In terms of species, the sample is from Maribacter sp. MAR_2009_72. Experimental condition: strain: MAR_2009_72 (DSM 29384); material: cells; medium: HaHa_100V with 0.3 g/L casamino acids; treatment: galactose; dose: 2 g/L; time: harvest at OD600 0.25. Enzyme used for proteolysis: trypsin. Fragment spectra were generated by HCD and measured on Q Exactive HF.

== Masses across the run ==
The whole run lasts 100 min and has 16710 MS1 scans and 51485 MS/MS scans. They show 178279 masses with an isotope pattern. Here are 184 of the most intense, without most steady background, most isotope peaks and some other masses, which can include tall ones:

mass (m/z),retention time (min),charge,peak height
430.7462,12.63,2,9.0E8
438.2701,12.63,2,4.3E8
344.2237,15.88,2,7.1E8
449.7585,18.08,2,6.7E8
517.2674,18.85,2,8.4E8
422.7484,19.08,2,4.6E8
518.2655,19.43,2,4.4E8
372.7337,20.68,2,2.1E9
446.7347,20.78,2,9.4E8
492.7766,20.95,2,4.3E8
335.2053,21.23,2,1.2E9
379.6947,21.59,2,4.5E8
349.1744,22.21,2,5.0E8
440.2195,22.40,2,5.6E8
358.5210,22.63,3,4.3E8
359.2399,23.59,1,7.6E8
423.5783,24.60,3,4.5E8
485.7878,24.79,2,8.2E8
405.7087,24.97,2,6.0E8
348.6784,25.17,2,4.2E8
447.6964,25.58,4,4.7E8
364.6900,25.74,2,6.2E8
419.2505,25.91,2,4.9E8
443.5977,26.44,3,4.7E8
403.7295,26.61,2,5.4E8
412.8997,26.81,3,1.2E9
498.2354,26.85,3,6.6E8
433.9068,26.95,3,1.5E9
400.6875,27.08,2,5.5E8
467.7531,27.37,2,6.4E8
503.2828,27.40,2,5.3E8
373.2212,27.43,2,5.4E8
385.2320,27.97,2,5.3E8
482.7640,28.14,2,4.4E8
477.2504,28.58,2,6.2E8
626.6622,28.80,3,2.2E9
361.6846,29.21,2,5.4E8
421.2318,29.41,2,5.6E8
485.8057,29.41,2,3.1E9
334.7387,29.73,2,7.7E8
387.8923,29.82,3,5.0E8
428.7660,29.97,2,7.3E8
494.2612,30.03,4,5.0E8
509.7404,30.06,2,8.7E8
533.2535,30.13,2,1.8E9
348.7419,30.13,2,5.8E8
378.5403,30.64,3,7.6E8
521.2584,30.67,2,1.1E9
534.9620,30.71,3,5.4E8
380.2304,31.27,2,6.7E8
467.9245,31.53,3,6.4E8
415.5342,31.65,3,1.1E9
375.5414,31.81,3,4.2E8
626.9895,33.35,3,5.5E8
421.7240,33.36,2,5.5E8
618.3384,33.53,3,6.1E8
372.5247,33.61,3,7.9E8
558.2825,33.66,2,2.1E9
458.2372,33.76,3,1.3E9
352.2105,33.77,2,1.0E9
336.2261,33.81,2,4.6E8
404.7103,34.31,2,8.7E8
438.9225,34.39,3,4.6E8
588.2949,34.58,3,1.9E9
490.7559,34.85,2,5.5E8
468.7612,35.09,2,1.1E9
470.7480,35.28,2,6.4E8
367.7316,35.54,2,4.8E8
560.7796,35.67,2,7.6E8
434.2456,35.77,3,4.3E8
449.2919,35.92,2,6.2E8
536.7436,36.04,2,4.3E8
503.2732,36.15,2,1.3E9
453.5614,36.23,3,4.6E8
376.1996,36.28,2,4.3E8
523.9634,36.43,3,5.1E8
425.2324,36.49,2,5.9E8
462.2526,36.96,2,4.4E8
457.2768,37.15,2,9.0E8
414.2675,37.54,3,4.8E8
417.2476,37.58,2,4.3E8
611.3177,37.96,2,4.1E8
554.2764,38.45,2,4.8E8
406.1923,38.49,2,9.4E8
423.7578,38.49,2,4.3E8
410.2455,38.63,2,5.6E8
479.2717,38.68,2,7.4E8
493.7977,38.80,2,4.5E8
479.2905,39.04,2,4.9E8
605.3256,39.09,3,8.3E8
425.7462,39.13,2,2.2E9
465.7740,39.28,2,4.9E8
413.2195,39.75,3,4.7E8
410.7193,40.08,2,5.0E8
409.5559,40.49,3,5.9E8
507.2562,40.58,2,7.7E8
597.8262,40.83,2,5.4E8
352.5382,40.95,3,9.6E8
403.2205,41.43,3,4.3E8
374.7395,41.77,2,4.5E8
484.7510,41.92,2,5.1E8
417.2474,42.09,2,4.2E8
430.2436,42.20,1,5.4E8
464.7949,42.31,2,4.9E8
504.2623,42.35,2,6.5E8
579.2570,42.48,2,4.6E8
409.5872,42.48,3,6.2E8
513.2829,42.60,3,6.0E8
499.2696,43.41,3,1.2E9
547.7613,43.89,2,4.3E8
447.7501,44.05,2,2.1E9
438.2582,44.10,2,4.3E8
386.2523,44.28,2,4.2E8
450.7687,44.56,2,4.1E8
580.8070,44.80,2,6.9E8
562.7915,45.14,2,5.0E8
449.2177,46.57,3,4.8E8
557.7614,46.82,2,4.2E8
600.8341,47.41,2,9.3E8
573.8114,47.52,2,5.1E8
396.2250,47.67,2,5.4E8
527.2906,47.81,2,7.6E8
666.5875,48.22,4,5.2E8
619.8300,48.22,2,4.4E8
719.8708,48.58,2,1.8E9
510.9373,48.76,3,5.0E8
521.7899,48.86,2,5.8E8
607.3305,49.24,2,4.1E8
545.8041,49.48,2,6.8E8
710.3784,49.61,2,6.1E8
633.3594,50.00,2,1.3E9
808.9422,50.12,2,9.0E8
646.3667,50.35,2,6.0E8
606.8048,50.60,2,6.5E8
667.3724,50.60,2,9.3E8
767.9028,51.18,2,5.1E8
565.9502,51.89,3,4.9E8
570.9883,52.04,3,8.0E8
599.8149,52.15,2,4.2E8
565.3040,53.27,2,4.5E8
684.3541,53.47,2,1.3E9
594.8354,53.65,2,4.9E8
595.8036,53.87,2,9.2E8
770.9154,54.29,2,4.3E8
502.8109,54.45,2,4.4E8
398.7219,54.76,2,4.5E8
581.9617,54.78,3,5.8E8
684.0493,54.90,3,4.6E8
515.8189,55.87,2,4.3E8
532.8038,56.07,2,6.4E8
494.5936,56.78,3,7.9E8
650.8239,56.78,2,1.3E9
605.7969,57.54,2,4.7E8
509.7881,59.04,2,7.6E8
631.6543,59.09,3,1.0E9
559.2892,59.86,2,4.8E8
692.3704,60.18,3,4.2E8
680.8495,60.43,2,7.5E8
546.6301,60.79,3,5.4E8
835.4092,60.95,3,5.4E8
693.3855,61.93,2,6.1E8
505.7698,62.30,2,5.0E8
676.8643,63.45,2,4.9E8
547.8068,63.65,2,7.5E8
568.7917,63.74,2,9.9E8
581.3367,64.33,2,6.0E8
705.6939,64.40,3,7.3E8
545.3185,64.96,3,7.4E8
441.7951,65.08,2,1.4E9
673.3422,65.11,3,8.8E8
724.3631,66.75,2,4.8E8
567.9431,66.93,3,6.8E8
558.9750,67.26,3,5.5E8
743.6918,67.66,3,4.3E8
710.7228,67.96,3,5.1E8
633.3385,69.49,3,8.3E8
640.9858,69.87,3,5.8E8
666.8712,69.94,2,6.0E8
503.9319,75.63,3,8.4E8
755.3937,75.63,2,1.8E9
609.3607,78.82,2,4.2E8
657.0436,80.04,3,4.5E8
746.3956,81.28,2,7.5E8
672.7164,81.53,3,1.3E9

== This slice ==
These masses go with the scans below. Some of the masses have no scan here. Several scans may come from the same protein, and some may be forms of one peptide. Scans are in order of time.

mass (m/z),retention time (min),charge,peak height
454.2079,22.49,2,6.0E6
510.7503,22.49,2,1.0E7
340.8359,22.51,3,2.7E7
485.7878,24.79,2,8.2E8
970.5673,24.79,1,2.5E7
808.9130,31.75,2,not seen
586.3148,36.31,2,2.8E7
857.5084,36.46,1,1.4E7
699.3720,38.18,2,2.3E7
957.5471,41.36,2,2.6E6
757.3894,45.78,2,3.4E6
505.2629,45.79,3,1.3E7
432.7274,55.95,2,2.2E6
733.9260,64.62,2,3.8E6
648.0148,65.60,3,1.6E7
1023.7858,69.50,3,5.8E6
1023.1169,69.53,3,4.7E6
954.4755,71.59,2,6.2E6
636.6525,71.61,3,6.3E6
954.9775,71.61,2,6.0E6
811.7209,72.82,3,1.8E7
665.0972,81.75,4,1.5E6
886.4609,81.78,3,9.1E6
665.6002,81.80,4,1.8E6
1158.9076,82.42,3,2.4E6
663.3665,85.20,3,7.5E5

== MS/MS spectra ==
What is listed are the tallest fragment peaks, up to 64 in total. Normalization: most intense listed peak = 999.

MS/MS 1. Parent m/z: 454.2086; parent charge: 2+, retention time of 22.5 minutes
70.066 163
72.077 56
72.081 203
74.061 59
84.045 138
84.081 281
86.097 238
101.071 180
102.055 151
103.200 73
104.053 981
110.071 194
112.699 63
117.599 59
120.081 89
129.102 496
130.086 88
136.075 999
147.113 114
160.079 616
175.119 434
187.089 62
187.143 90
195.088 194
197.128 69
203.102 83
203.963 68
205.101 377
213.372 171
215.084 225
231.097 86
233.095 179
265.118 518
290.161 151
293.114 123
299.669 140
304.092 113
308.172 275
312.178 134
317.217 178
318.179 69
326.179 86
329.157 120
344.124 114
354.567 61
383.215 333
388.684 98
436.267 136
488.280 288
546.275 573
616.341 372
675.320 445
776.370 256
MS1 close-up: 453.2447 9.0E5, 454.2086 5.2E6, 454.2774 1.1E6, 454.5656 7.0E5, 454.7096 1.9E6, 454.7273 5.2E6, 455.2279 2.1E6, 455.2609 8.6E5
Plausible peptides: {"MTEYAHR": "secure, 99%"}
Protein: Serine O-acetyltransferase (SAMN05192540_3007, A0A1H4RZG4, Maribacter dokdonensis)
Identified fragments: 74.061 (T immonium), 84.045 (E-H2O immonium), 102.055 (E immonium), 104.053 (M immonium), 110.071 (H immonium), 136.075 (Y immonium), 175.119 (y1), 203.102 (int TE-CO), 205.101 (a2), 215.084 (b2-H2O), 231.097 (int TE), 233.095 (b2), 265.118 (int EY-CO), 293.114 (int EY), 312.178 (y2), 329.157 (y5-H2O^2), 344.124 (b3-H2O), 383.215 (y3), 388.684 (y6^2), 546.275 (y4), 675.320 (y5), 776.370 (y6)

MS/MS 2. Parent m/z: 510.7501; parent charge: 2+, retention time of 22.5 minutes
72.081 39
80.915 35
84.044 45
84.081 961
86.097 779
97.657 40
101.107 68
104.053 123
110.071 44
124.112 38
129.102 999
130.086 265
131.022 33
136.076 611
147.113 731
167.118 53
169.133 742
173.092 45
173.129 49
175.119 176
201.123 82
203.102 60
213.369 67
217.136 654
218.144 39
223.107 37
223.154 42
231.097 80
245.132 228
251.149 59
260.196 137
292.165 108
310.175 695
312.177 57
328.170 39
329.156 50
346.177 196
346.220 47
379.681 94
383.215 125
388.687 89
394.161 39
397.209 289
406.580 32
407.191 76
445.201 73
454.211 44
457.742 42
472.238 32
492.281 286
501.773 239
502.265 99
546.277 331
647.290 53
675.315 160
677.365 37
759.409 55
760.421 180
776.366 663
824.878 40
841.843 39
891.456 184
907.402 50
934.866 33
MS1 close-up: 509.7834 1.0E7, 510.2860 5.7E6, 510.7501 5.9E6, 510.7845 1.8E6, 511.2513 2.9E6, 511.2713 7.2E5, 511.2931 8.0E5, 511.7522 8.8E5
Compared with scan 1, the neutral mass is about 113.08 Da heavier. The two peak together, so the shorter may have broken off the longer in the ion source. Recurring here: scan 1's y1, y2, y3, y4, y5, y6 and y6^2. Shifted by that mass: that scan's b2 to 346.177 (b3 here).
Plausible peptides: {"LMTEYAHR": "secure, 99%"}
Protein: Serine O-acetyltransferase (SAMN05192540_3007, A0A1H4RZG4, Maribacter dokdonensis)
Identified fragments: 84.044 (E-H2O immonium), 86.097 (L/I immonium), 104.053 (M immonium), 110.071 (H immonium), 136.076 (Y immonium), 175.119 (y1), 217.136 (a2), 245.132 (b2), 312.177 (y2), 328.170 (b3-H2O), 329.156 (y5-H2O^2), 346.177 (b3), 379.681 (y6-H2O^2), 383.215 (y3), 388.687 (y6^2), 394.161 (int TEY), 445.201 (y7-H2O^2), 454.211 (y7^2), 546.277 (y4), 675.315 (y5), 776.366 (y6), 907.402 (y7)

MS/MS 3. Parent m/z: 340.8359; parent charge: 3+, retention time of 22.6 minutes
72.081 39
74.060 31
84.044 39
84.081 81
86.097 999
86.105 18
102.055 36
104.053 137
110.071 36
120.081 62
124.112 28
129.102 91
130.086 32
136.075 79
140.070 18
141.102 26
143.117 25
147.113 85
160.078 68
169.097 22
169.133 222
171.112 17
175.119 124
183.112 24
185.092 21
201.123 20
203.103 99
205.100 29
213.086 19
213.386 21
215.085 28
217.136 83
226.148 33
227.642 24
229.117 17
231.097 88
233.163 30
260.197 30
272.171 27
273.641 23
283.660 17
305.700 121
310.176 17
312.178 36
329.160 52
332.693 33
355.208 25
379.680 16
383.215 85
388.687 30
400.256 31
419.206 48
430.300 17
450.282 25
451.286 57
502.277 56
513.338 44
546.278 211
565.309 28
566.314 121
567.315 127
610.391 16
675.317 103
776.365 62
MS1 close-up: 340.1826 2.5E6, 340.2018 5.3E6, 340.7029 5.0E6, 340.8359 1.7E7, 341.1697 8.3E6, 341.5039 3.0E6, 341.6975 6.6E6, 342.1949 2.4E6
Same neutral mass as scan 2, in a different charge state and at about the same time. Shared peaks include that scan's y1, y2, y3, y4, y5, y6 and y6^2.
Plausible peptides: {"LMTEYAHR": "secure, 99%"}
Protein: Serine O-acetyltransferase (SAMN05192540_3007, A0A1H4RZG4, Maribacter dokdonensis)
Identified fragments: 74.060 (T immonium), 84.044 (E-H2O immonium), 86.097 (L/I immonium), 102.055 (E immonium), 104.053 (M immonium), 110.071 (H immonium), 136.075 (Y immonium), 175.119 (y1), 203.103 (int TE-CO), 213.086 (int TE-H2O), 217.136 (a2), 231.097 (int TE), 273.641 (y4^2), 312.178 (y2), 329.160 (y5-H2O^2), 379.680 (y6-H2O^2), 383.215 (y3), 388.687 (y6^2), 546.278 (y4), 675.317 (y5), 776.365 (y6)

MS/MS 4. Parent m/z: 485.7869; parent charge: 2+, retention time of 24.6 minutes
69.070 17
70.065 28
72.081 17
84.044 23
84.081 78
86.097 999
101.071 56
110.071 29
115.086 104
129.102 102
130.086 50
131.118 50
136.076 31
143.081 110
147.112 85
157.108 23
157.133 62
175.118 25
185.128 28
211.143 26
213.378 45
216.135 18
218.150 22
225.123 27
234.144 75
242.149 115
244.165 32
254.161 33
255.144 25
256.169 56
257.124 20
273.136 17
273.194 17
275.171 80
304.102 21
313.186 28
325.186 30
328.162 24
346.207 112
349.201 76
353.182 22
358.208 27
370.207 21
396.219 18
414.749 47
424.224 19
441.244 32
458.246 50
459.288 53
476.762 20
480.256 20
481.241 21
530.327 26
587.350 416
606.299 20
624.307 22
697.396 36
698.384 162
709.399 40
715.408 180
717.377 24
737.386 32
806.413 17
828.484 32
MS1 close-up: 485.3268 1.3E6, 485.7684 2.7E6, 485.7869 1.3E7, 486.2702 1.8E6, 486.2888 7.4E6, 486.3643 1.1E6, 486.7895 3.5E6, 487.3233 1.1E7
Plausible peptides: {"AAIQGAIAGAK": "secure, 99%"}
Identified fragments: 84.044 (Q-NH3 immonium), 84.081 (K-NH3 immonium), 86.097 (L/I immonium), 101.071 (Q immonium), 115.086 (a2), 129.102 (y1-H2O), 130.086 (y1-NH3), 143.081 (b2), 147.112 (y1), 157.133 (int AI-CO), 185.128 (int AI), 218.150 (y2), 242.149 (int IQ), 257.124 (int QGA), 275.171 (y3), 313.186 (int AIQ), 346.207 (y4), 358.208 (y8^2), 370.207 (int AIQG), 414.749 (y9^2), 441.244 (b5), 459.288 (y5), 530.327 (y6), 587.350 (y7), 698.384 (y8-NH3), 715.408 (y8), 828.484 (y9)

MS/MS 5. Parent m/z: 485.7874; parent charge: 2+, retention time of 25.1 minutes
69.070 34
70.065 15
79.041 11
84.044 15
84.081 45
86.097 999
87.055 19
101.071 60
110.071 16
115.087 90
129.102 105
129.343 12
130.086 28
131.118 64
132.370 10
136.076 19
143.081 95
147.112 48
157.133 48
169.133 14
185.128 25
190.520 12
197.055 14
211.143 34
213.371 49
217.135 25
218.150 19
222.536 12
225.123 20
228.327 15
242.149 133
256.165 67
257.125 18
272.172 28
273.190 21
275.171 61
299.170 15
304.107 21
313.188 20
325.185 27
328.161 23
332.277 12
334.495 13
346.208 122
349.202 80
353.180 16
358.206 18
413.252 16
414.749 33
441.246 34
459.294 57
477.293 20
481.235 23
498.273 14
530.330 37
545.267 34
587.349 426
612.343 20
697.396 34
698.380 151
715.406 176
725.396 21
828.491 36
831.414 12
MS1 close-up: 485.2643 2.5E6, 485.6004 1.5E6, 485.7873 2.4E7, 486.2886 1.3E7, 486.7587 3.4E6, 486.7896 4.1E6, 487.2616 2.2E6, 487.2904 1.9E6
The same precursor as scan 4. Recurring here: that scan's y4, y5, y6, y7, y8, y8^2, y9 and y9^2.
Plausible peptides: {"AAIQGAIAGAK": "secure, 99%"}
Identified fragments: 84.044 (Q-NH3 immonium), 84.081 (K-NH3 immonium), 86.097 (L/I immonium), 101.071 (Q immonium), 115.087 (a2), 129.102 (y1-H2O), 130.086 (y1-NH3), 143.081 (b2), 147.112 (y1), 157.133 (int AI-CO), 185.128 (int AI), 218.150 (y2), 242.149 (int IQ), 256.165 (b3), 257.125 (int QGA), 275.171 (y3), 299.170 (int IQG), 313.188 (int AIQ), 346.208 (y4), 358.206 (y8^2), 413.252 (a5), 414.749 (y9^2), 441.246 (b5), 459.294 (y5), 530.330 (y6), 587.349 (y7), 698.380 (y8-NH3), 715.406 (y8), 828.491 (y9)

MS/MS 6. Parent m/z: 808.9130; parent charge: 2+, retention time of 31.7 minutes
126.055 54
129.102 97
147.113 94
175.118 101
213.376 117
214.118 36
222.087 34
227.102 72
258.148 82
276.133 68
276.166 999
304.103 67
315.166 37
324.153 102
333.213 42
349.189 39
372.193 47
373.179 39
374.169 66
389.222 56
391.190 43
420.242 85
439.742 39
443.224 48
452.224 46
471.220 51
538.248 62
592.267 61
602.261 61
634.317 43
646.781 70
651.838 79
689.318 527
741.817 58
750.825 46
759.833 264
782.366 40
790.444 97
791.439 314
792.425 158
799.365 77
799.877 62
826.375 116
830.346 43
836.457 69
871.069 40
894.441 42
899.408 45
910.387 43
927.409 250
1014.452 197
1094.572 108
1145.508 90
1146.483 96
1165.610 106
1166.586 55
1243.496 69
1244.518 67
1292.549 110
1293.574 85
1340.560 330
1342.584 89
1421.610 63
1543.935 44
Plausible peptides: {"VNTHASIIKDFDEK": "probable, 90%"}
Protein: a variant or close relative of Sulfite reductase (Ferredoxin) (SAMN05192545_0299, A0ABY0U0A3, Maribacter dokdonensis)
Identified fragments: 129.102 (y1-H2O), 147.113 (y1), 214.118 (b2), 258.148 (y2-H2O), 315.166 (b3), 452.224 (b4), 538.248 (y4), 651.838 (y11^2), 836.457 (b8), 1094.572 (y9), 1165.610 (y10)

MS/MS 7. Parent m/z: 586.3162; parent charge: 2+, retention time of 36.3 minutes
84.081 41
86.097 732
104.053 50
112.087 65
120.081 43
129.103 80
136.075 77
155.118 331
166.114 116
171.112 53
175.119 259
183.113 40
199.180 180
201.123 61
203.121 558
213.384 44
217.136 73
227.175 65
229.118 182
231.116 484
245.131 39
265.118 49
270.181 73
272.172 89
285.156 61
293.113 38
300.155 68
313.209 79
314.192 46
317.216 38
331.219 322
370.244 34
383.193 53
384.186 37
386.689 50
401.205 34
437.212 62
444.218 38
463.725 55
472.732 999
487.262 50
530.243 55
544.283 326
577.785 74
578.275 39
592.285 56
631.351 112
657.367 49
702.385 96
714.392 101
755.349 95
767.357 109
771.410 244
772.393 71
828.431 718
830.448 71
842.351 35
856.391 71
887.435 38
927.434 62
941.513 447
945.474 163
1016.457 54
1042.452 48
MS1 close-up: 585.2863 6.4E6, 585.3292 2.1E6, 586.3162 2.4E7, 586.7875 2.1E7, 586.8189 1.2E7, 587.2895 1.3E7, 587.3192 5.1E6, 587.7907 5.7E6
Plausible peptides: {"VMLGGGLGSQPR": "secure, 99%"}
Protein: Sulfite reductase (Ferredoxin) (SAMN05192545_0299, A0ABY0U0A3, Maribacter dokdonensis)
Identified fragments: 86.097 (L/I immonium), 104.053 (M immonium), 112.087 (R-NH3 immonium), 171.112 (int LG), 175.119 (y1), 203.121 (a2), 217.136 (int ML-CO), 231.116 (b2), 245.131 (int ML), 272.172 (y2), 285.156 (int LGGG), 487.262 (y4), 544.283 (y5), 657.367 (y6), 714.392 (y7), 771.410 (y8), 828.431 (y9), 941.513 (y10)

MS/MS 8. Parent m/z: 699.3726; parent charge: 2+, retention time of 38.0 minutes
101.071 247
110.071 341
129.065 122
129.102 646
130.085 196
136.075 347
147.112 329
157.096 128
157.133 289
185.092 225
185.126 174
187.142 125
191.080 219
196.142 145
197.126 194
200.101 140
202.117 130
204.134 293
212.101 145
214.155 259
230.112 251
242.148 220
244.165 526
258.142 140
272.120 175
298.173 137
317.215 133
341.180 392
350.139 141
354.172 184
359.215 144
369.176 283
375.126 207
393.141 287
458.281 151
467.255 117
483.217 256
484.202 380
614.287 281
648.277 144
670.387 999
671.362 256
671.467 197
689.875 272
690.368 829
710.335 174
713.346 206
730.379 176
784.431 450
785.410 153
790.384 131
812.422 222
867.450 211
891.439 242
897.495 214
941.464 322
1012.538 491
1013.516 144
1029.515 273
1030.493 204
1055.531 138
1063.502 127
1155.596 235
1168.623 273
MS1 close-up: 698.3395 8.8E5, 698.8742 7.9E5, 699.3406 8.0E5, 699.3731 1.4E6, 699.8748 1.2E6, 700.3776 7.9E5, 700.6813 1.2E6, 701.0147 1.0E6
Plausible peptides: {"QTGVDINPGAQIGK": "secure, 99%"}
Protein: Serine O-acetyltransferase (SAMN05192540_3007, A0A1H4RZG4, Maribacter dokdonensis)
Identified fragments: 101.071 (a1), 129.102 (y1-H2O), 130.085 (y1-NH3), 147.112 (y1), 202.117 (a2), 204.134 (y2), 212.101 (b2-H2O), 230.112 (b2), 258.142 (int TGV), 317.215 (y3), 369.176 (b4-NH3), 483.217 (b5-H2O), 484.202 (b5-NH3), 670.387 (y7), 690.368 (precursor-H2O^2), 710.335 (b7-H2O), 784.431 (y8), 1012.538 (y10), 1063.502 (b11-H2O), 1168.623 (y12)

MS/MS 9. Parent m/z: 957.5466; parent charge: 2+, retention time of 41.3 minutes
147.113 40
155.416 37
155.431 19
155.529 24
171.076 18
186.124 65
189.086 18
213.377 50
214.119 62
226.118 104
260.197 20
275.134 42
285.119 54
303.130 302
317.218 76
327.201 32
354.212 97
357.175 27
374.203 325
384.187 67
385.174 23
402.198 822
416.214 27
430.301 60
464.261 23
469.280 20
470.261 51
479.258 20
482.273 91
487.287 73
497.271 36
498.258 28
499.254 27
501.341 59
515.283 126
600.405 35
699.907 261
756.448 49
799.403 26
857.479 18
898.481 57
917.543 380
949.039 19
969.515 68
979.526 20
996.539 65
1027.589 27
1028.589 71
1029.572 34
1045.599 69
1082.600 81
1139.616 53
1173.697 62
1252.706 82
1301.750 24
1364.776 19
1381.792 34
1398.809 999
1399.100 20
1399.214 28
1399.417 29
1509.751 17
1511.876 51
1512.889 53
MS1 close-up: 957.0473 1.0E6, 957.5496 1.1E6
Plausible peptides: {"STNVIPQKQPGYVALGIK as its M+1 isotope": "secure, 99%"}
Protein: Sulfite reductase (Ferredoxin) (SAMN05192545_0299, A0ABY0U0A3, Maribacter dokdonensis)
Identified fragments: 147.113 (y1), 171.076 (b2-H2O), 186.124 (int NV-CO), 189.086 (b2), 214.119 (int NV), 226.118 (int PQ), 260.197 (y2), 275.134 (a3), 285.119 (b3-H2O), 303.130 (b3), 317.218 (y3), 327.201 (int NVI), 354.212 (int PQK), 374.203 (a4), 384.187 (b4-H2O), 385.174 (b4-NH3), 402.198 (b4), 430.301 (y4), 482.273 (int PQKQ), 487.287 (a5), 497.271 (b5-H2O), 498.258 (b5-NH3), 501.341 (y5), 515.283 (b5), 600.405 (y6), 699.907 (y13^2), 756.448 (y14^2), 917.543 (y9), 979.526 (b9-NH3), 996.539 (b9), 1045.599 (y10), 1173.697 (y11), 1301.750 (y12), 1381.792 (y13-NH3), 1398.809 (y13)

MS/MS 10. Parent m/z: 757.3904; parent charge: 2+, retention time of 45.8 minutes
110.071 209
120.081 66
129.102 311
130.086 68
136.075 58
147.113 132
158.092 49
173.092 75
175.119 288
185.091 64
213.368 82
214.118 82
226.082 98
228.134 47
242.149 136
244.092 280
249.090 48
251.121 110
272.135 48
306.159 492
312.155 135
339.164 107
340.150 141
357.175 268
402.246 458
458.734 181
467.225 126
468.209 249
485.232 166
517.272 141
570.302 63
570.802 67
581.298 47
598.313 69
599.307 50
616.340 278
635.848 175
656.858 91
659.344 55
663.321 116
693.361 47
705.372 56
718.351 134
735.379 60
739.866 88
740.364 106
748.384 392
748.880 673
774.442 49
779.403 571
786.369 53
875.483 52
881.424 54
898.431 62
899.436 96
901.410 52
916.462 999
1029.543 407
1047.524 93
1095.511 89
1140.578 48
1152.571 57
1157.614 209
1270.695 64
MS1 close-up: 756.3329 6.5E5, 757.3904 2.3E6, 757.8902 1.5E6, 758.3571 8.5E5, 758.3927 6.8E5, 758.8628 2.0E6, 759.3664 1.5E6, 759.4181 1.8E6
Plausible peptides: {"QDIQIHYVDLNR": "secure, 99%"}
Protein: Sulfite reductase (Ferredoxin) (SAMN05192545_0299, A0ABY0U0A3, Maribacter dokdonensis)
Identified fragments: 110.071 (H immonium), 136.075 (Y immonium), 158.092 (y1-NH3), 175.119 (y1), 226.082 (b2-H2O), 228.134 (int LN), 242.149 (int IQ), 244.092 (b2), 272.135 (y2-NH3), 339.164 (b3-H2O), 340.150 (b3-NH3), 357.175 (b3), 402.246 (y3), 458.734 (y7^2), 467.225 (b4-H2O), 468.209 (b4-NH3), 485.232 (b4), 517.272 (y4), 570.302 (y9-H2O^2), 570.802 (y9-H2O^2+i), 598.313 (b5), 616.340 (y5), 635.848 (y10^2), 693.361 (y11^2), 718.351 (b6-NH3), 735.379 (b6), 748.384 (precursor-H2O^2), 748.880 (precursor-NH3^2), 779.403 (y6), 899.436 (y7-NH3), 916.462 (y7), 1029.543 (y8), 1095.511 (b9-NH3), 1140.578 (y9-NH3), 1157.614 (y9), 1270.695 (y10)

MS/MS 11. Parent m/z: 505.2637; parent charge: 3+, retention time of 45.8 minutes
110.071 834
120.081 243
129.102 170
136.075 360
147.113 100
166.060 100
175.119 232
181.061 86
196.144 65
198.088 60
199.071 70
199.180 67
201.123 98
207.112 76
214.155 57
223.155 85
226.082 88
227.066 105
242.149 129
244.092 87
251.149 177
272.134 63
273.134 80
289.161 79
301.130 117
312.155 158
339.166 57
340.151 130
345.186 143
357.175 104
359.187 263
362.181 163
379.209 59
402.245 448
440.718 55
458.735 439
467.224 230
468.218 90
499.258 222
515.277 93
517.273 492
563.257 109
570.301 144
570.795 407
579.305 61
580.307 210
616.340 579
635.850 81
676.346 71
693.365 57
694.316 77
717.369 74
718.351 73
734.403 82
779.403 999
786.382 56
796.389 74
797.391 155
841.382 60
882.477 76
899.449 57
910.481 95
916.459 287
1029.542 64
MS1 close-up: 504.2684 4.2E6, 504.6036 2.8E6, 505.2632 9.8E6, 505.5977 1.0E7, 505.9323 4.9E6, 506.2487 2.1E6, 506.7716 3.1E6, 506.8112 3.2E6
Same neutral mass as scan 10, in a different charge state and at about the same time. Recurring here: scan 10's y4, y5, y6, y7, y7^2, y8, y10^2 and y11^2.
Plausible peptides: {"QDIQIHYVDLNR": "secure, 99%"}
Protein: Sulfite reductase (Ferredoxin) (SAMN05192545_0299, A0ABY0U0A3, Maribacter dokdonensis)
Identified fragments: 110.071 (H immonium), 136.075 (Y immonium), 175.119 (y1), 214.155 (int IQ-CO), 223.155 (int IH-CO), 226.082 (b2-H2O), 227.066 (b2-NH3), 242.149 (int IQ), 244.092 (b2), 251.149 (int IH), 272.134 (y2-NH3), 273.134 (int HY-CO), 289.161 (y2), 301.130 (int HY), 339.166 (b3-H2O), 340.151 (b3-NH3), 357.175 (b3), 359.187 (b6-H2O^2), 379.209 (int QIH), 402.245 (y3), 440.718 (b7-H2O^2), 458.735 (y7^2), 467.224 (b4-H2O), 499.258 (b8^2), 515.277 (y8^2), 517.273 (y4), 570.301 (y9-H2O^2), 570.795 (y9-NH3^2), 579.305 (y9^2), 580.307 (b5-H2O), 616.340 (y5), 635.850 (y10^2), 693.365 (y11^2), 717.369 (b6-H2O), 718.351 (b6-NH3), 779.403 (y6), 916.459 (y7), 1029.542 (y8)
Likely interfering peptide: RTEYSGFLEQMR (3+), giving 563.257 (y4), 676.346 (y5), 694.316 (b6), 841.382 (b7)

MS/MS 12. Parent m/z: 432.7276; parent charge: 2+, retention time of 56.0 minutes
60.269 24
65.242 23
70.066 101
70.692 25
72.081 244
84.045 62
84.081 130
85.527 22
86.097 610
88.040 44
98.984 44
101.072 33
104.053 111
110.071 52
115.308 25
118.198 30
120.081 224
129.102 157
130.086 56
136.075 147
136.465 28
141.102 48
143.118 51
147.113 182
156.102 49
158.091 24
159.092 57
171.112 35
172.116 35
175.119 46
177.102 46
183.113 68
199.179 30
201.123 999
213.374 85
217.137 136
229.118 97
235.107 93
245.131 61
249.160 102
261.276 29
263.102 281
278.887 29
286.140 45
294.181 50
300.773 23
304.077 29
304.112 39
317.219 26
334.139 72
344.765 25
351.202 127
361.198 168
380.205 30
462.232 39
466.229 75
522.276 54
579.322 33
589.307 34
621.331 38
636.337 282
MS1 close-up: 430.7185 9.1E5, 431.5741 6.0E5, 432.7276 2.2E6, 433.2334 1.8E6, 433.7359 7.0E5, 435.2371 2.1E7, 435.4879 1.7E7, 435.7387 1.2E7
Plausible peptides: {"DLGLDGFK": "secure, 99%"}
Protein: Sulfite reductase (Ferredoxin) (SAMN05192545_0299, A0ABY0U0A3, Maribacter dokdonensis)
Identified fragments: 84.081 (K-NH3 immonium), 86.097 (L/I immonium), 88.040 (a1), 120.081 (F immonium), 129.102 (y1-H2O), 130.086 (y1-NH3), 143.118 (int LG-CO), 147.113 (y1), 171.112 (int LG), 201.123 (a2), 229.118 (b2), 286.140 (b3), 294.181 (y2), 351.202 (y3), 466.229 (y4), 636.337 (y6)

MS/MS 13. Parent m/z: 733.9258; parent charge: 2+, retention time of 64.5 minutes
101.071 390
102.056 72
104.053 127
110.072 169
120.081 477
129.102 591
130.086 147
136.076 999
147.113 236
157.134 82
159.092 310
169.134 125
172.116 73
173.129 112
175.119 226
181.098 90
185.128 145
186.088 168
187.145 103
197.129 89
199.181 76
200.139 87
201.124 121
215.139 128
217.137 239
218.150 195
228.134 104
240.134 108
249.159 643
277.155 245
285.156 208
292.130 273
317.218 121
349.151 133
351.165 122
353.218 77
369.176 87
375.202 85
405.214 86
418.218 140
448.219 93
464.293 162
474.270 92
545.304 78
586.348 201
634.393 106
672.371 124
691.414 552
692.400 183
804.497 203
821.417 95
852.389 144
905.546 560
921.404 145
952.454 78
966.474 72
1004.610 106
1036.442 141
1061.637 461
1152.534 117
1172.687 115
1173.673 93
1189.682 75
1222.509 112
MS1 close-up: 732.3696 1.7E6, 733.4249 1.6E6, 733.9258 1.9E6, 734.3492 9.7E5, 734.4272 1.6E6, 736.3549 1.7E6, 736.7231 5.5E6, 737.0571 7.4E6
Plausible peptides: {"IYQGVTLGGLFVAK as its M+1 isotope": "secure, 99%"}
Protein: Serine O-acetyltransferase (SAMN05192540_3007, A0A1H4RZG4, Maribacter dokdonensis)
Identified fragments: 101.071 (Q immonium), 120.081 (F immonium), 129.102 (y1-H2O), 130.086 (y1-NH3), 136.076 (Y immonium), 147.113 (y1), 186.088 (int QG), 187.145 (int TL-CO), 197.129 (int TL-H2O), 200.139 (y2-H2O), 201.124 (y2-NH3), 215.139 (int TL), 218.150 (y2), 228.134 (int LGG), 249.159 (a2), 277.155 (b2), 285.156 (int QGV), 292.130 (int YQ), 317.218 (y3), 349.151 (int YQG), 375.202 (int GGLF), 405.214 (b3), 448.219 (int YQGV), 586.348 (y12-H2O^2), 634.393 (y6), 691.414 (y7), 804.497 (y8), 905.546 (y9), 1004.610 (y10), 1061.637 (y11)

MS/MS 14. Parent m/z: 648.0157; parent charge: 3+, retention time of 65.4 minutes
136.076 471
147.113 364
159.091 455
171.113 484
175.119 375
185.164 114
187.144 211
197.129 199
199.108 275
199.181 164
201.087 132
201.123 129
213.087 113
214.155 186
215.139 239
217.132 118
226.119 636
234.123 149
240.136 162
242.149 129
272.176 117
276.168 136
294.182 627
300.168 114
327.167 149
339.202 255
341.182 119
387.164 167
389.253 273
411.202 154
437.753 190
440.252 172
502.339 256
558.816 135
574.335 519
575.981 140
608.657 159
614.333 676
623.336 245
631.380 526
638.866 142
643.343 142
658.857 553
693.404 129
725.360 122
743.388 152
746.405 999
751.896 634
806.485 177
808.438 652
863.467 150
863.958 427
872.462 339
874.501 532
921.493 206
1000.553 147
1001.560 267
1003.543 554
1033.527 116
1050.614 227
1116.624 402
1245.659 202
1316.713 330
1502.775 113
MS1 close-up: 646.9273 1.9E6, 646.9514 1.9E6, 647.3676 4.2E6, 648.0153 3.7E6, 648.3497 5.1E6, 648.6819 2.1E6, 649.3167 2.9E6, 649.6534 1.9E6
Plausible peptides: {"TPQLWAELEKDEITLR": "secure, 99%"}
Protein: Sulfite reductase (Ferredoxin) (SAMN05192545_0299, A0ABY0U0A3, Maribacter dokdonensis)
Identified fragments: 159.091 (W immonium), 171.113 (a2), 175.119 (y1), 187.144 (int IT-CO), 197.129 (int IT-H2O), 199.108 (b2), 201.087 (int AE), 214.155 (int QL-CO), 215.139 (int IT), 226.119 (int PQ), 242.149 (int QL), 327.167 (b3), 339.202 (int PQL), 387.164 (int WAE), 389.253 (y3), 437.753 (y7^2), 440.252 (b4), 502.339 (y4), 558.816 (y9^2), 614.333 (y10-H2O^2), 623.336 (y10^2), 631.380 (y5), 658.857 (y11^2), 725.360 (int PQLWAE), 743.388 (y12-NH3^2), 746.405 (y6), 751.896 (y12^2), 808.438 (y13^2), 863.467 (y14-H2O^2), 863.958 (y14-NH3^2), 872.462 (y14^2), 874.501 (y7), 921.493 (b8-H2O), 1003.543 (y8), 1116.624 (y9), 1245.659 (y10), 1316.713 (y11), 1502.775 (y12)

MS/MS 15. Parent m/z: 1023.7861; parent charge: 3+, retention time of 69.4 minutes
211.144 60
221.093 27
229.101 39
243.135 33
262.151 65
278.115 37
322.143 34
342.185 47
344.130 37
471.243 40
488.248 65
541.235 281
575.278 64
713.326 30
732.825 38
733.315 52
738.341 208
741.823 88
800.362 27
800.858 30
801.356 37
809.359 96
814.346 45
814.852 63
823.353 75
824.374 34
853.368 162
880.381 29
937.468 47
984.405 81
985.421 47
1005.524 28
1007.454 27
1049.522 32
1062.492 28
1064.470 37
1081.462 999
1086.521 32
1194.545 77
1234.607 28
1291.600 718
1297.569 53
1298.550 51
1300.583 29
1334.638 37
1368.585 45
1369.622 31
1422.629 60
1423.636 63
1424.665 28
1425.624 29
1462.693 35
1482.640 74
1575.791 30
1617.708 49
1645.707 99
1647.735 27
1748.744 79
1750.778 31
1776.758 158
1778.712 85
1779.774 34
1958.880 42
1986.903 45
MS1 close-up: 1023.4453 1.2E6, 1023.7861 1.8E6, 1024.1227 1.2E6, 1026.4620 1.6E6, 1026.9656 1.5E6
Plausible peptides: {"YGTFDWNREQAGGYMPIPMDYSPESR as its M+2 isotope": "secure, 99%"}
Identified fragments: 211.144 (int PI), 221.093 (b2), 229.101 (int MP), 262.151 (y2), 278.115 (int GGY), 322.143 (b3), 342.185 (int MPI), 344.130 (int PMD), 488.248 (y4), 541.235 (y9^2), 575.278 (y5), 713.326 (b12^2), 732.825 (b13-H2O^2), 733.315 (b13-NH3^2), 738.341 (y6), 741.823 (b13^2), 814.346 (b14-H2O^2), 814.852 (b14-NH3^2), 823.353 (b14^2), 853.368 (y7), 984.405 (y8), 985.421 (b17-NH3^2), 1081.462 (y9), 1194.545 (y10), 1291.600 (y11), 1297.569 (b10), 1368.585 (b11), 1422.629 (y12), 1423.636 (y12+i), 1425.624 (b12), 1482.640 (b13), 1617.708 (a14), 1645.707 (b14), 1748.744 (a15), 1776.758 (b15), 1958.880 (a17), 1986.903 (b17)

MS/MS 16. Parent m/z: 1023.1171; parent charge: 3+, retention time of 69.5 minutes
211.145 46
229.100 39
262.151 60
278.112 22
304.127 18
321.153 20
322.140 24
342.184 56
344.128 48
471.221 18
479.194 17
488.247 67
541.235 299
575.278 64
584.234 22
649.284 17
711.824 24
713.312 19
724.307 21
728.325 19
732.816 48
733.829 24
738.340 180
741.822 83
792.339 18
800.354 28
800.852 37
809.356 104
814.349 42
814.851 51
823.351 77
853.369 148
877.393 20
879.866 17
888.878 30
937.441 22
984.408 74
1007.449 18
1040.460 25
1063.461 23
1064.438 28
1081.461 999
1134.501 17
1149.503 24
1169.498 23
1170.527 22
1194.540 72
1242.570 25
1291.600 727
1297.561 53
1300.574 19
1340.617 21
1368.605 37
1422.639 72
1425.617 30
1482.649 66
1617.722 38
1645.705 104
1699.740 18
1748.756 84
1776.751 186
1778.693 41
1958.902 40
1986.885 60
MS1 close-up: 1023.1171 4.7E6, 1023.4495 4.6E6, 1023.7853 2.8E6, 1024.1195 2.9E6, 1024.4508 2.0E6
Plausible peptides: {"YGTFDWNREQAGGYMPIPMDYSPESR": "secure, 99%"}
Identified fragments: 211.145 (int PI), 229.100 (int MP), 262.151 (y2), 278.112 (int GGY), 304.127 (b3-H2O), 322.140 (b3), 342.184 (int MPI), 344.128 (int PMD), 471.221 (y4-NH3), 488.247 (y4), 541.235 (y9^2), 575.278 (y5), 584.234 (b5), 649.284 (b10^2), 711.824 (y12^2), 713.312 (b12^2), 732.816 (b13-H2O^2), 738.340 (y6), 741.822 (b13^2), 814.349 (b14-H2O^2), 814.851 (b14-H2O^2+i), 823.351 (b14^2), 853.369 (y7), 879.866 (b15-H2O^2), 888.878 (b15^2), 984.408 (y8), 1040.460 (b8), 1063.461 (y9-H2O), 1064.438 (y9-NH3), 1081.461 (y9), 1169.498 (b9), 1194.540 (y10), 1242.570 (y21^2), 1291.600 (y11), 1297.561 (b10), 1368.605 (b11), 1422.639 (y12), 1425.617 (b12), 1482.649 (b13), 1645.705 (b14), 1699.740 (y15), 1748.756 (a15), 1776.751 (b15), 1986.885 (b17)

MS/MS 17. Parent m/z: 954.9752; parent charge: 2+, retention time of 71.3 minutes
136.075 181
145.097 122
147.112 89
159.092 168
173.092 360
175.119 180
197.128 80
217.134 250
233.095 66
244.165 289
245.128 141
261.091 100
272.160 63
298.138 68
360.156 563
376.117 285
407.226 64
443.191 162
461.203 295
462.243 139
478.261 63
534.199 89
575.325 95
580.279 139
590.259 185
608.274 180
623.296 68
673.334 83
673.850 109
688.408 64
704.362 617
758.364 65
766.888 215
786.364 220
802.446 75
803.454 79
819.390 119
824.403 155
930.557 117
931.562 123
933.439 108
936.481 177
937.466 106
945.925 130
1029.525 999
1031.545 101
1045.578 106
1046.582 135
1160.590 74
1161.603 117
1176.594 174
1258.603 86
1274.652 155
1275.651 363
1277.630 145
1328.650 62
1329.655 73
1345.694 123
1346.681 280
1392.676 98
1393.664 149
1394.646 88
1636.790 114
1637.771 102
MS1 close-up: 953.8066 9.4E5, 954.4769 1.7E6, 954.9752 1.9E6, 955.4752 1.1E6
Plausible peptides: {"TAVPFDTFPIDPEAYPK as its M+1 isotope": "secure, 99%"}
Protein: Sulfite reductase (Ferredoxin) (SAMN05192545_0299, A0ABY0U0A3, Maribacter dokdonensis)
Identified fragments: 136.075 (Y immonium), 145.097 (a2), 147.112 (y1), 173.092 (b2), 244.165 (y2), 272.160 (b3), 298.138 (int PEA), 360.156 (int PFD), 407.226 (y3), 461.203 (int PFDT), 478.261 (y4), 608.274 (int PFDTF), 704.362 (y6), 819.390 (y7), 1029.525 (y9), 1176.594 (y10), 1277.630 (y11), 1392.676 (y12), 1636.790 (y14)

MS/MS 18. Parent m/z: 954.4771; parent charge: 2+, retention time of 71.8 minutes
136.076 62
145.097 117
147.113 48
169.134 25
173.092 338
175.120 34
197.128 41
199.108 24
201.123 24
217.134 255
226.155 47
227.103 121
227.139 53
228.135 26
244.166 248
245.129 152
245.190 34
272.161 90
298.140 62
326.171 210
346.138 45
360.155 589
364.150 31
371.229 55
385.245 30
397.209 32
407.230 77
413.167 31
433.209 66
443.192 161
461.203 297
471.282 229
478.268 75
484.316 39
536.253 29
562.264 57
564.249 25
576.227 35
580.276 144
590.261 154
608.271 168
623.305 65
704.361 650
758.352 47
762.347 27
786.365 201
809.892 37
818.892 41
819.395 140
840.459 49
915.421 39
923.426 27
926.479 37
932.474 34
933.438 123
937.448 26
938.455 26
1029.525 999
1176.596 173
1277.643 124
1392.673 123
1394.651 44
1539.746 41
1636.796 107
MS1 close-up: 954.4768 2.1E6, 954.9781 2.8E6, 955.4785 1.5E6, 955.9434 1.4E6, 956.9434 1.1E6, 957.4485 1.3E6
Plausible peptides: {"TAVPFDTFPIDPEAYPK": "secure, 99%"}
Protein: Sulfite reductase (Ferredoxin) (SAMN05192545_0299, A0ABY0U0A3, Maribacter dokdonensis)
Identified fragments: 136.076 (Y immonium), 145.097 (a2), 147.113 (y1), 169.134 (int VP-CO), 173.092 (b2), 197.128 (int VP), 199.108 (int PE-CO), 217.134 (int PF-CO), 226.155 (y2-H2O), 227.103 (int PE), 227.139 (y2-NH3), 244.166 (y2), 245.129 (int PF), 272.161 (b3), 298.140 (int PEA), 326.171 (int PID), 346.138 (int FDT-H2O), 360.155 (int PFD), 364.150 (int FDT), 407.230 (y3), 413.167 (int DPEA), 461.203 (int PFDT), 478.268 (y4), 608.271 (int PFDTF), 623.305 (int PIDPEA), 704.361 (y6), 809.892 (y14-H2O^2), 818.892 (y14^2), 819.395 (y7), 932.474 (y8), 1029.525 (y9), 1176.596 (y10), 1277.643 (y11), 1392.673 (y12), 1539.746 (y13), 1636.796 (y14)

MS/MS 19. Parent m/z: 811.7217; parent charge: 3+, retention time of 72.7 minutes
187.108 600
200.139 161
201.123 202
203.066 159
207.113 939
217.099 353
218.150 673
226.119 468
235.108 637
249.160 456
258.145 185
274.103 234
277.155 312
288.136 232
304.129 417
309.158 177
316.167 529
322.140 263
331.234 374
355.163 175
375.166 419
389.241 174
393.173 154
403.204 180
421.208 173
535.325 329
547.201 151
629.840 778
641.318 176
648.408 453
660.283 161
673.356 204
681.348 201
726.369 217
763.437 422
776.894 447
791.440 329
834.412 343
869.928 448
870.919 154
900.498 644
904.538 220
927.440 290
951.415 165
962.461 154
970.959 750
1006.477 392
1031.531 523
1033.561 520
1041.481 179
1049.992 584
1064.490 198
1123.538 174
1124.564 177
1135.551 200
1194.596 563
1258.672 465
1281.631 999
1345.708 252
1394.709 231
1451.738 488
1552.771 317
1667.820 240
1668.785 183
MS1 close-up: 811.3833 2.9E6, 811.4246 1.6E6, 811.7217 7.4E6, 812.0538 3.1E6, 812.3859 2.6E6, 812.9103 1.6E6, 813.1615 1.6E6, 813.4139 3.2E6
Plausible peptides: {"VSFSASDADTGLSYMHDLGFIAK as its M+1 isotope": "secure, 99%"}
Protein: Sulfite reductase (Ferredoxin) (SAMN05192545_0299, A0ABY0U0A3, Maribacter dokdonensis)
Identified fragments: 187.108 (b2), 200.139 (y2-H2O), 201.123 (y2-NH3), 203.066 (int SD), 207.113 (int SF-CO), 217.099 (int SF-H2O), 218.150 (y2), 235.108 (int SF), 258.145 (int GLS), 274.103 (int ASD), 304.129 (int SFS-H2O), 316.167 (b3-H2O), 322.140 (int SFS), 331.234 (y3), 421.208 (b4), 535.325 (y5), 547.201 (int YMHD), 641.318 (y11^2), 648.408 (y6), 726.369 (y13^2), 763.437 (y7), 776.894 (y14^2), 834.412 (y15^2), 869.928 (y16^2), 900.498 (y8), 927.440 (y17^2), 970.959 (y18^2), 1006.477 (y19^2), 1031.531 (y9), 1041.481 (y20-NH3^2), 1049.992 (y20^2), 1123.538 (y21^2), 1194.596 (y10), 1281.631 (y11), 1394.709 (y12), 1451.738 (y13), 1552.771 (y14), 1667.820 (y15)

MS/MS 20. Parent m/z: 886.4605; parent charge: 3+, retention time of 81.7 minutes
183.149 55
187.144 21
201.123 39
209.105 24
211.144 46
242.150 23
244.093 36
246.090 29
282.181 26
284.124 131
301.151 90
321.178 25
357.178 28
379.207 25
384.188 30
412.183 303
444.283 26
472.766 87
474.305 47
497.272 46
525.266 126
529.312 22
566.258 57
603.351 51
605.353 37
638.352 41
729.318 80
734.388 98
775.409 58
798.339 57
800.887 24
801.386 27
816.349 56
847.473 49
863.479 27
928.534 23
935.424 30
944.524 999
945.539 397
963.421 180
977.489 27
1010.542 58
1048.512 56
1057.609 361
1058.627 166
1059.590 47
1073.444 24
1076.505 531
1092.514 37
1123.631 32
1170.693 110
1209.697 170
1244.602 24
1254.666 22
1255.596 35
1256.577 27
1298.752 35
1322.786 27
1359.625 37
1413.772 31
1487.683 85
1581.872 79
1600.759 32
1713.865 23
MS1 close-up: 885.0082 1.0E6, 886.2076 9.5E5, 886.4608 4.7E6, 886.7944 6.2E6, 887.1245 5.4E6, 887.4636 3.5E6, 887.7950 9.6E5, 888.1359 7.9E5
Plausible peptides: {"HADELYSFLPADQIIPLMETVVR": "secure, 99%"}
Protein: Sulfite reductase (Ferredoxin) (SAMN05192545_0299, A0ABY0U0A3, Maribacter dokdonensis)
Identified fragments: 183.149 (int LP-CO), 201.123 (int TV), 209.105 (b2), 211.144 (int LP), 242.150 (int QI), 244.093 (int DQ), 282.181 (int LPA), 284.124 (int PAD), 357.178 (int DQI), 412.183 (int PADQ), 472.766 (y8^2), 474.305 (y4), 525.266 (int PADQI), 529.312 (y9^2), 566.258 (b5), 603.351 (y5), 638.352 (int PADQII), 729.318 (b6), 734.388 (y6), 798.339 (b7-H2O), 800.887 (b14^2), 801.386 (b14^2+i), 816.349 (b7), 847.473 (y7), 935.424 (a8), 944.524 (y8), 963.421 (b8), 1048.512 (a9), 1057.609 (y9), 1076.505 (b9), 1170.693 (y10), 1244.602 (b11), 1298.752 (y11), 1359.625 (b12), 1413.772 (y12), 1487.683 (b13), 1581.872 (y14), 1600.759 (b14), 1713.865 (b15)

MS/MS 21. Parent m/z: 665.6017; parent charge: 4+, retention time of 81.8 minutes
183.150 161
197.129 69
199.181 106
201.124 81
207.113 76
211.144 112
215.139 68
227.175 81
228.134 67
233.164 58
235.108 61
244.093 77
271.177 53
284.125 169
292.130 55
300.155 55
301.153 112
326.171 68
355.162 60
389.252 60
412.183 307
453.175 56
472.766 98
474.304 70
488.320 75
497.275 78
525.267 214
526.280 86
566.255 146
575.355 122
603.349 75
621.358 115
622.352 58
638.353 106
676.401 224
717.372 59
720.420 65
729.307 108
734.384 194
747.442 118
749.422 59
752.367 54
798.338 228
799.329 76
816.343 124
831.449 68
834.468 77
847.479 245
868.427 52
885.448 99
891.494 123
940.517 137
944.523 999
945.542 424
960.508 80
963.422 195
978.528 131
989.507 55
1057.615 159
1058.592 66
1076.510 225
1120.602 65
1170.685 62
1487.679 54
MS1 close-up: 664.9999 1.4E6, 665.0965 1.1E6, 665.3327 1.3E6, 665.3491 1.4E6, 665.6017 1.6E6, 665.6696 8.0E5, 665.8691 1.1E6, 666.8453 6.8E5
Plausible peptides: {"HADELYSFLPADQIIPLMETVVR as its M+2 isotope": "secure, 99%"}
Protein: Sulfite reductase (Ferredoxin) (SAMN05192545_0299, A0ABY0U0A3, Maribacter dokdonensis)
Identified fragments: 284.125 (int PAD), 412.183 (int PADQ), 453.175 (b4), 472.766 (y8^2), 474.304 (y4), 525.267 (int PADQI), 566.255 (b5), 603.349 (y5), 638.353 (int PADQII), 717.372 (y6-NH3), 729.307 (b6), 734.384 (y6), 798.338 (b7-H2O), 816.343 (b7), 847.479 (y7), 944.523 (y8), 963.422 (b8), 1057.615 (y9), 1076.510 (b9), 1170.685 (y10), 1487.679 (b13)

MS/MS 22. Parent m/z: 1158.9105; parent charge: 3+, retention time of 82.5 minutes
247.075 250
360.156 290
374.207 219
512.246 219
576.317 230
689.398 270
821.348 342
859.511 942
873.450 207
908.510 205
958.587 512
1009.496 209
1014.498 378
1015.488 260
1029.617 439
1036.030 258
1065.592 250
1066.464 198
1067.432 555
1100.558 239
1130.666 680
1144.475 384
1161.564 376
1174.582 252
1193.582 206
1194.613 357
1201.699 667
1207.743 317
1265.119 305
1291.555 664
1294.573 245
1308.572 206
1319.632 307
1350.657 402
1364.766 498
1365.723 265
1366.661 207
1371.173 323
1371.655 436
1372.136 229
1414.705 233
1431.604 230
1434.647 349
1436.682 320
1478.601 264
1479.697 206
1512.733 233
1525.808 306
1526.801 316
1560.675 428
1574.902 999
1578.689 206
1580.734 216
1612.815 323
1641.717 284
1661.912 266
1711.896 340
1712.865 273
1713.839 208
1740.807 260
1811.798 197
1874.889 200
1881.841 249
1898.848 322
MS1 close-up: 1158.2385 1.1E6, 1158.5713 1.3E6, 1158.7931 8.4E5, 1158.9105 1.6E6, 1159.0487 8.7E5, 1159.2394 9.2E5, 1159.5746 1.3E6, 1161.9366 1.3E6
Plausible peptides: {"NVTASETAGIDVDEPFDVSPYAHALFQYFLR as its M+2 isotope": "uncertain, 60%", "something unlisted": "uncertain, 40%"}
Protein: Sulfite reductase (Ferredoxin) (SAMN05192545_0299, A0ABY0U0A3, Maribacter dokdonensis), if the peptide is right
Identified fragments: 873.450 (y6), 1036.030 (y17^2), 1100.558 (y18^2), 1265.119 (y21^2), 1525.808 (y12), 1526.801 (y12+i), 1612.815 (y13), 1711.896 (y14)

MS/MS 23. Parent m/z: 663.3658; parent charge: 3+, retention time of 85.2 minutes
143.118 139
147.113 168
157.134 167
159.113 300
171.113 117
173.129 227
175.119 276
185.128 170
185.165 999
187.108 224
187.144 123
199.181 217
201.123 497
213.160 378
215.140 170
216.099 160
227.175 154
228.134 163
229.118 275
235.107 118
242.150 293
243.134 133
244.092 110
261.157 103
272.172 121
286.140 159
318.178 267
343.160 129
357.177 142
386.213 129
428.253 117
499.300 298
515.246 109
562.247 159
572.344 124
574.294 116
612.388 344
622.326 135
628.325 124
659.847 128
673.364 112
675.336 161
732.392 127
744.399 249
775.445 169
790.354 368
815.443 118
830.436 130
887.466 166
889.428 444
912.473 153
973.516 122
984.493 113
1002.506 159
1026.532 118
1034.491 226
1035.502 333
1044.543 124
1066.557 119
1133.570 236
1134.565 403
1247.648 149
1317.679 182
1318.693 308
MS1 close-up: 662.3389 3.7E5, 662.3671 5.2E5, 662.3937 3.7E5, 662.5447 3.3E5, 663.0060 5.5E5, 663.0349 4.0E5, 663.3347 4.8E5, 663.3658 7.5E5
Plausible peptides: {"IQVSLFNILEEGDIQIR as its M+1 isotope": "outside chance, 25%", "something unlisted": "favoured, 75%"}
Identified fragments: 175.119 (y1), 242.150 (b2), 428.253 (b4), 815.443 (y14-NH3^2), 830.436 (y7)

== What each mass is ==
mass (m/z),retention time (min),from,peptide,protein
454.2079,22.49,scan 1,MTEYAHR,Serine O-acetyltransferase (A0A1H4RZG4)
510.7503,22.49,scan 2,LMTEYAHR,Serine O-acetyltransferase (A0A1H4RZG4)
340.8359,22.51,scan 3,LMTEYAHR,Serine O-acetyltransferase (A0A1H4RZG4)
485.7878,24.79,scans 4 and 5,AAIQGAIAGAK,-
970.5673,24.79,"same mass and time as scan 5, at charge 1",AAIQGAIAGAK,-
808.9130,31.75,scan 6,VNTHASIIKDFDEK,a variant or close relative of Sulfite reductase (Ferredoxin) (A0ABY0U0A3)
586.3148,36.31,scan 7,VMLGGGLGSQPR,Sulfite reductase (Ferredoxin) (A0ABY0U0A3)
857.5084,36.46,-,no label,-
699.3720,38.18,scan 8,QTGVDINPGAQIGK,Serine O-acetyltransferase (A0A1H4RZG4)
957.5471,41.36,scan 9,STNVIPQKQPGYVALGIK as its M+1 isotope,Sulfite reductase (Ferredoxin) (A0ABY0U0A3)
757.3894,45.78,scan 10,QDIQIHYVDLNR,Sulfite reductase (Ferredoxin) (A0ABY0U0A3)
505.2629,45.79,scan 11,QDIQIHYVDLNR,Sulfite reductase (Ferredoxin) (A0ABY0U0A3)
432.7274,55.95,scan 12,DLGLDGFK,Sulfite reductase (Ferredoxin) (A0ABY0U0A3)
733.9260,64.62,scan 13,IYQGVTLGGLFVAK as its M+1 isotope,Serine O-acetyltransferase (A0A1H4RZG4)
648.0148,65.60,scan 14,TPQLWAELEKDEITLR,Sulfite reductase (Ferredoxin) (A0ABY0U0A3)
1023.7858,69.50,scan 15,YGTFDWNREQAGGYMPIPMDYSPESR as its M+2 isotope,-
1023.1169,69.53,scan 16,YGTFDWNREQAGGYMPIPMDYSPESR,-
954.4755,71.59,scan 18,TAVPFDTFPIDPEAYPK,Sulfite reductase (Ferredoxin) (A0ABY0U0A3)
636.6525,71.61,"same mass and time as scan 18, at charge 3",TAVPFDTFPIDPEAYPK,Sulfite reductase (Ferredoxin) (A0ABY0U0A3)
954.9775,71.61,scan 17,TAVPFDTFPIDPEAYPK as its M+1 isotope,Sulfite reductase (Ferredoxin) (A0ABY0U0A3)
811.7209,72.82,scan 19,VSFSASDADTGLSYMHDLGFIAK as its M+1 isotope,Sulfite reductase (Ferredoxin) (A0ABY0U0A3)
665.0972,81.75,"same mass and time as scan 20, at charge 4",HADELYSFLPADQIIPLMETVVR,Sulfite reductase (Ferredoxin) (A0ABY0U0A3)
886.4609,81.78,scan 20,HADELYSFLPADQIIPLMETVVR,Sulfite reductase (Ferredoxin) (A0ABY0U0A3)
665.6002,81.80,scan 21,HADELYSFLPADQIIPLMETVVR as its M+2 isotope,Sulfite reductase (Ferredoxin) (A0ABY0U0A3)
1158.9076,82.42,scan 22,NVTASETAGIDVDEPFDVSPYAHALFQYFLR as its M+2 isotope (uncertain),"Sulfite reductase (Ferredoxin) (A0ABY0U0A3), if the peptide is right"
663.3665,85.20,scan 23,IQVSLFNILEEGDIQIR as its M+1 isotope (only a guess),-

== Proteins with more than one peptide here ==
- Scans 1, 2, 3, 8 and 13: 4 peptides of Serine O-acetyltransferase (SAMN05192540_3007, A0A1H4RZG4, Maribacter dokdonensis). These scans cover residues 139-160 and 184-197 of its 263 residues.
- Scans 6, 7, 9, 10, 11, 12, 14, 17, 18, 19, 20 and 21: 9 peptides of Sulfite reductase (Ferredoxin) (SAMN05192545_0299, A0ABY0U0A3, Maribacter dokdonensis) or of its close relatives. Scan 22 may belong here too.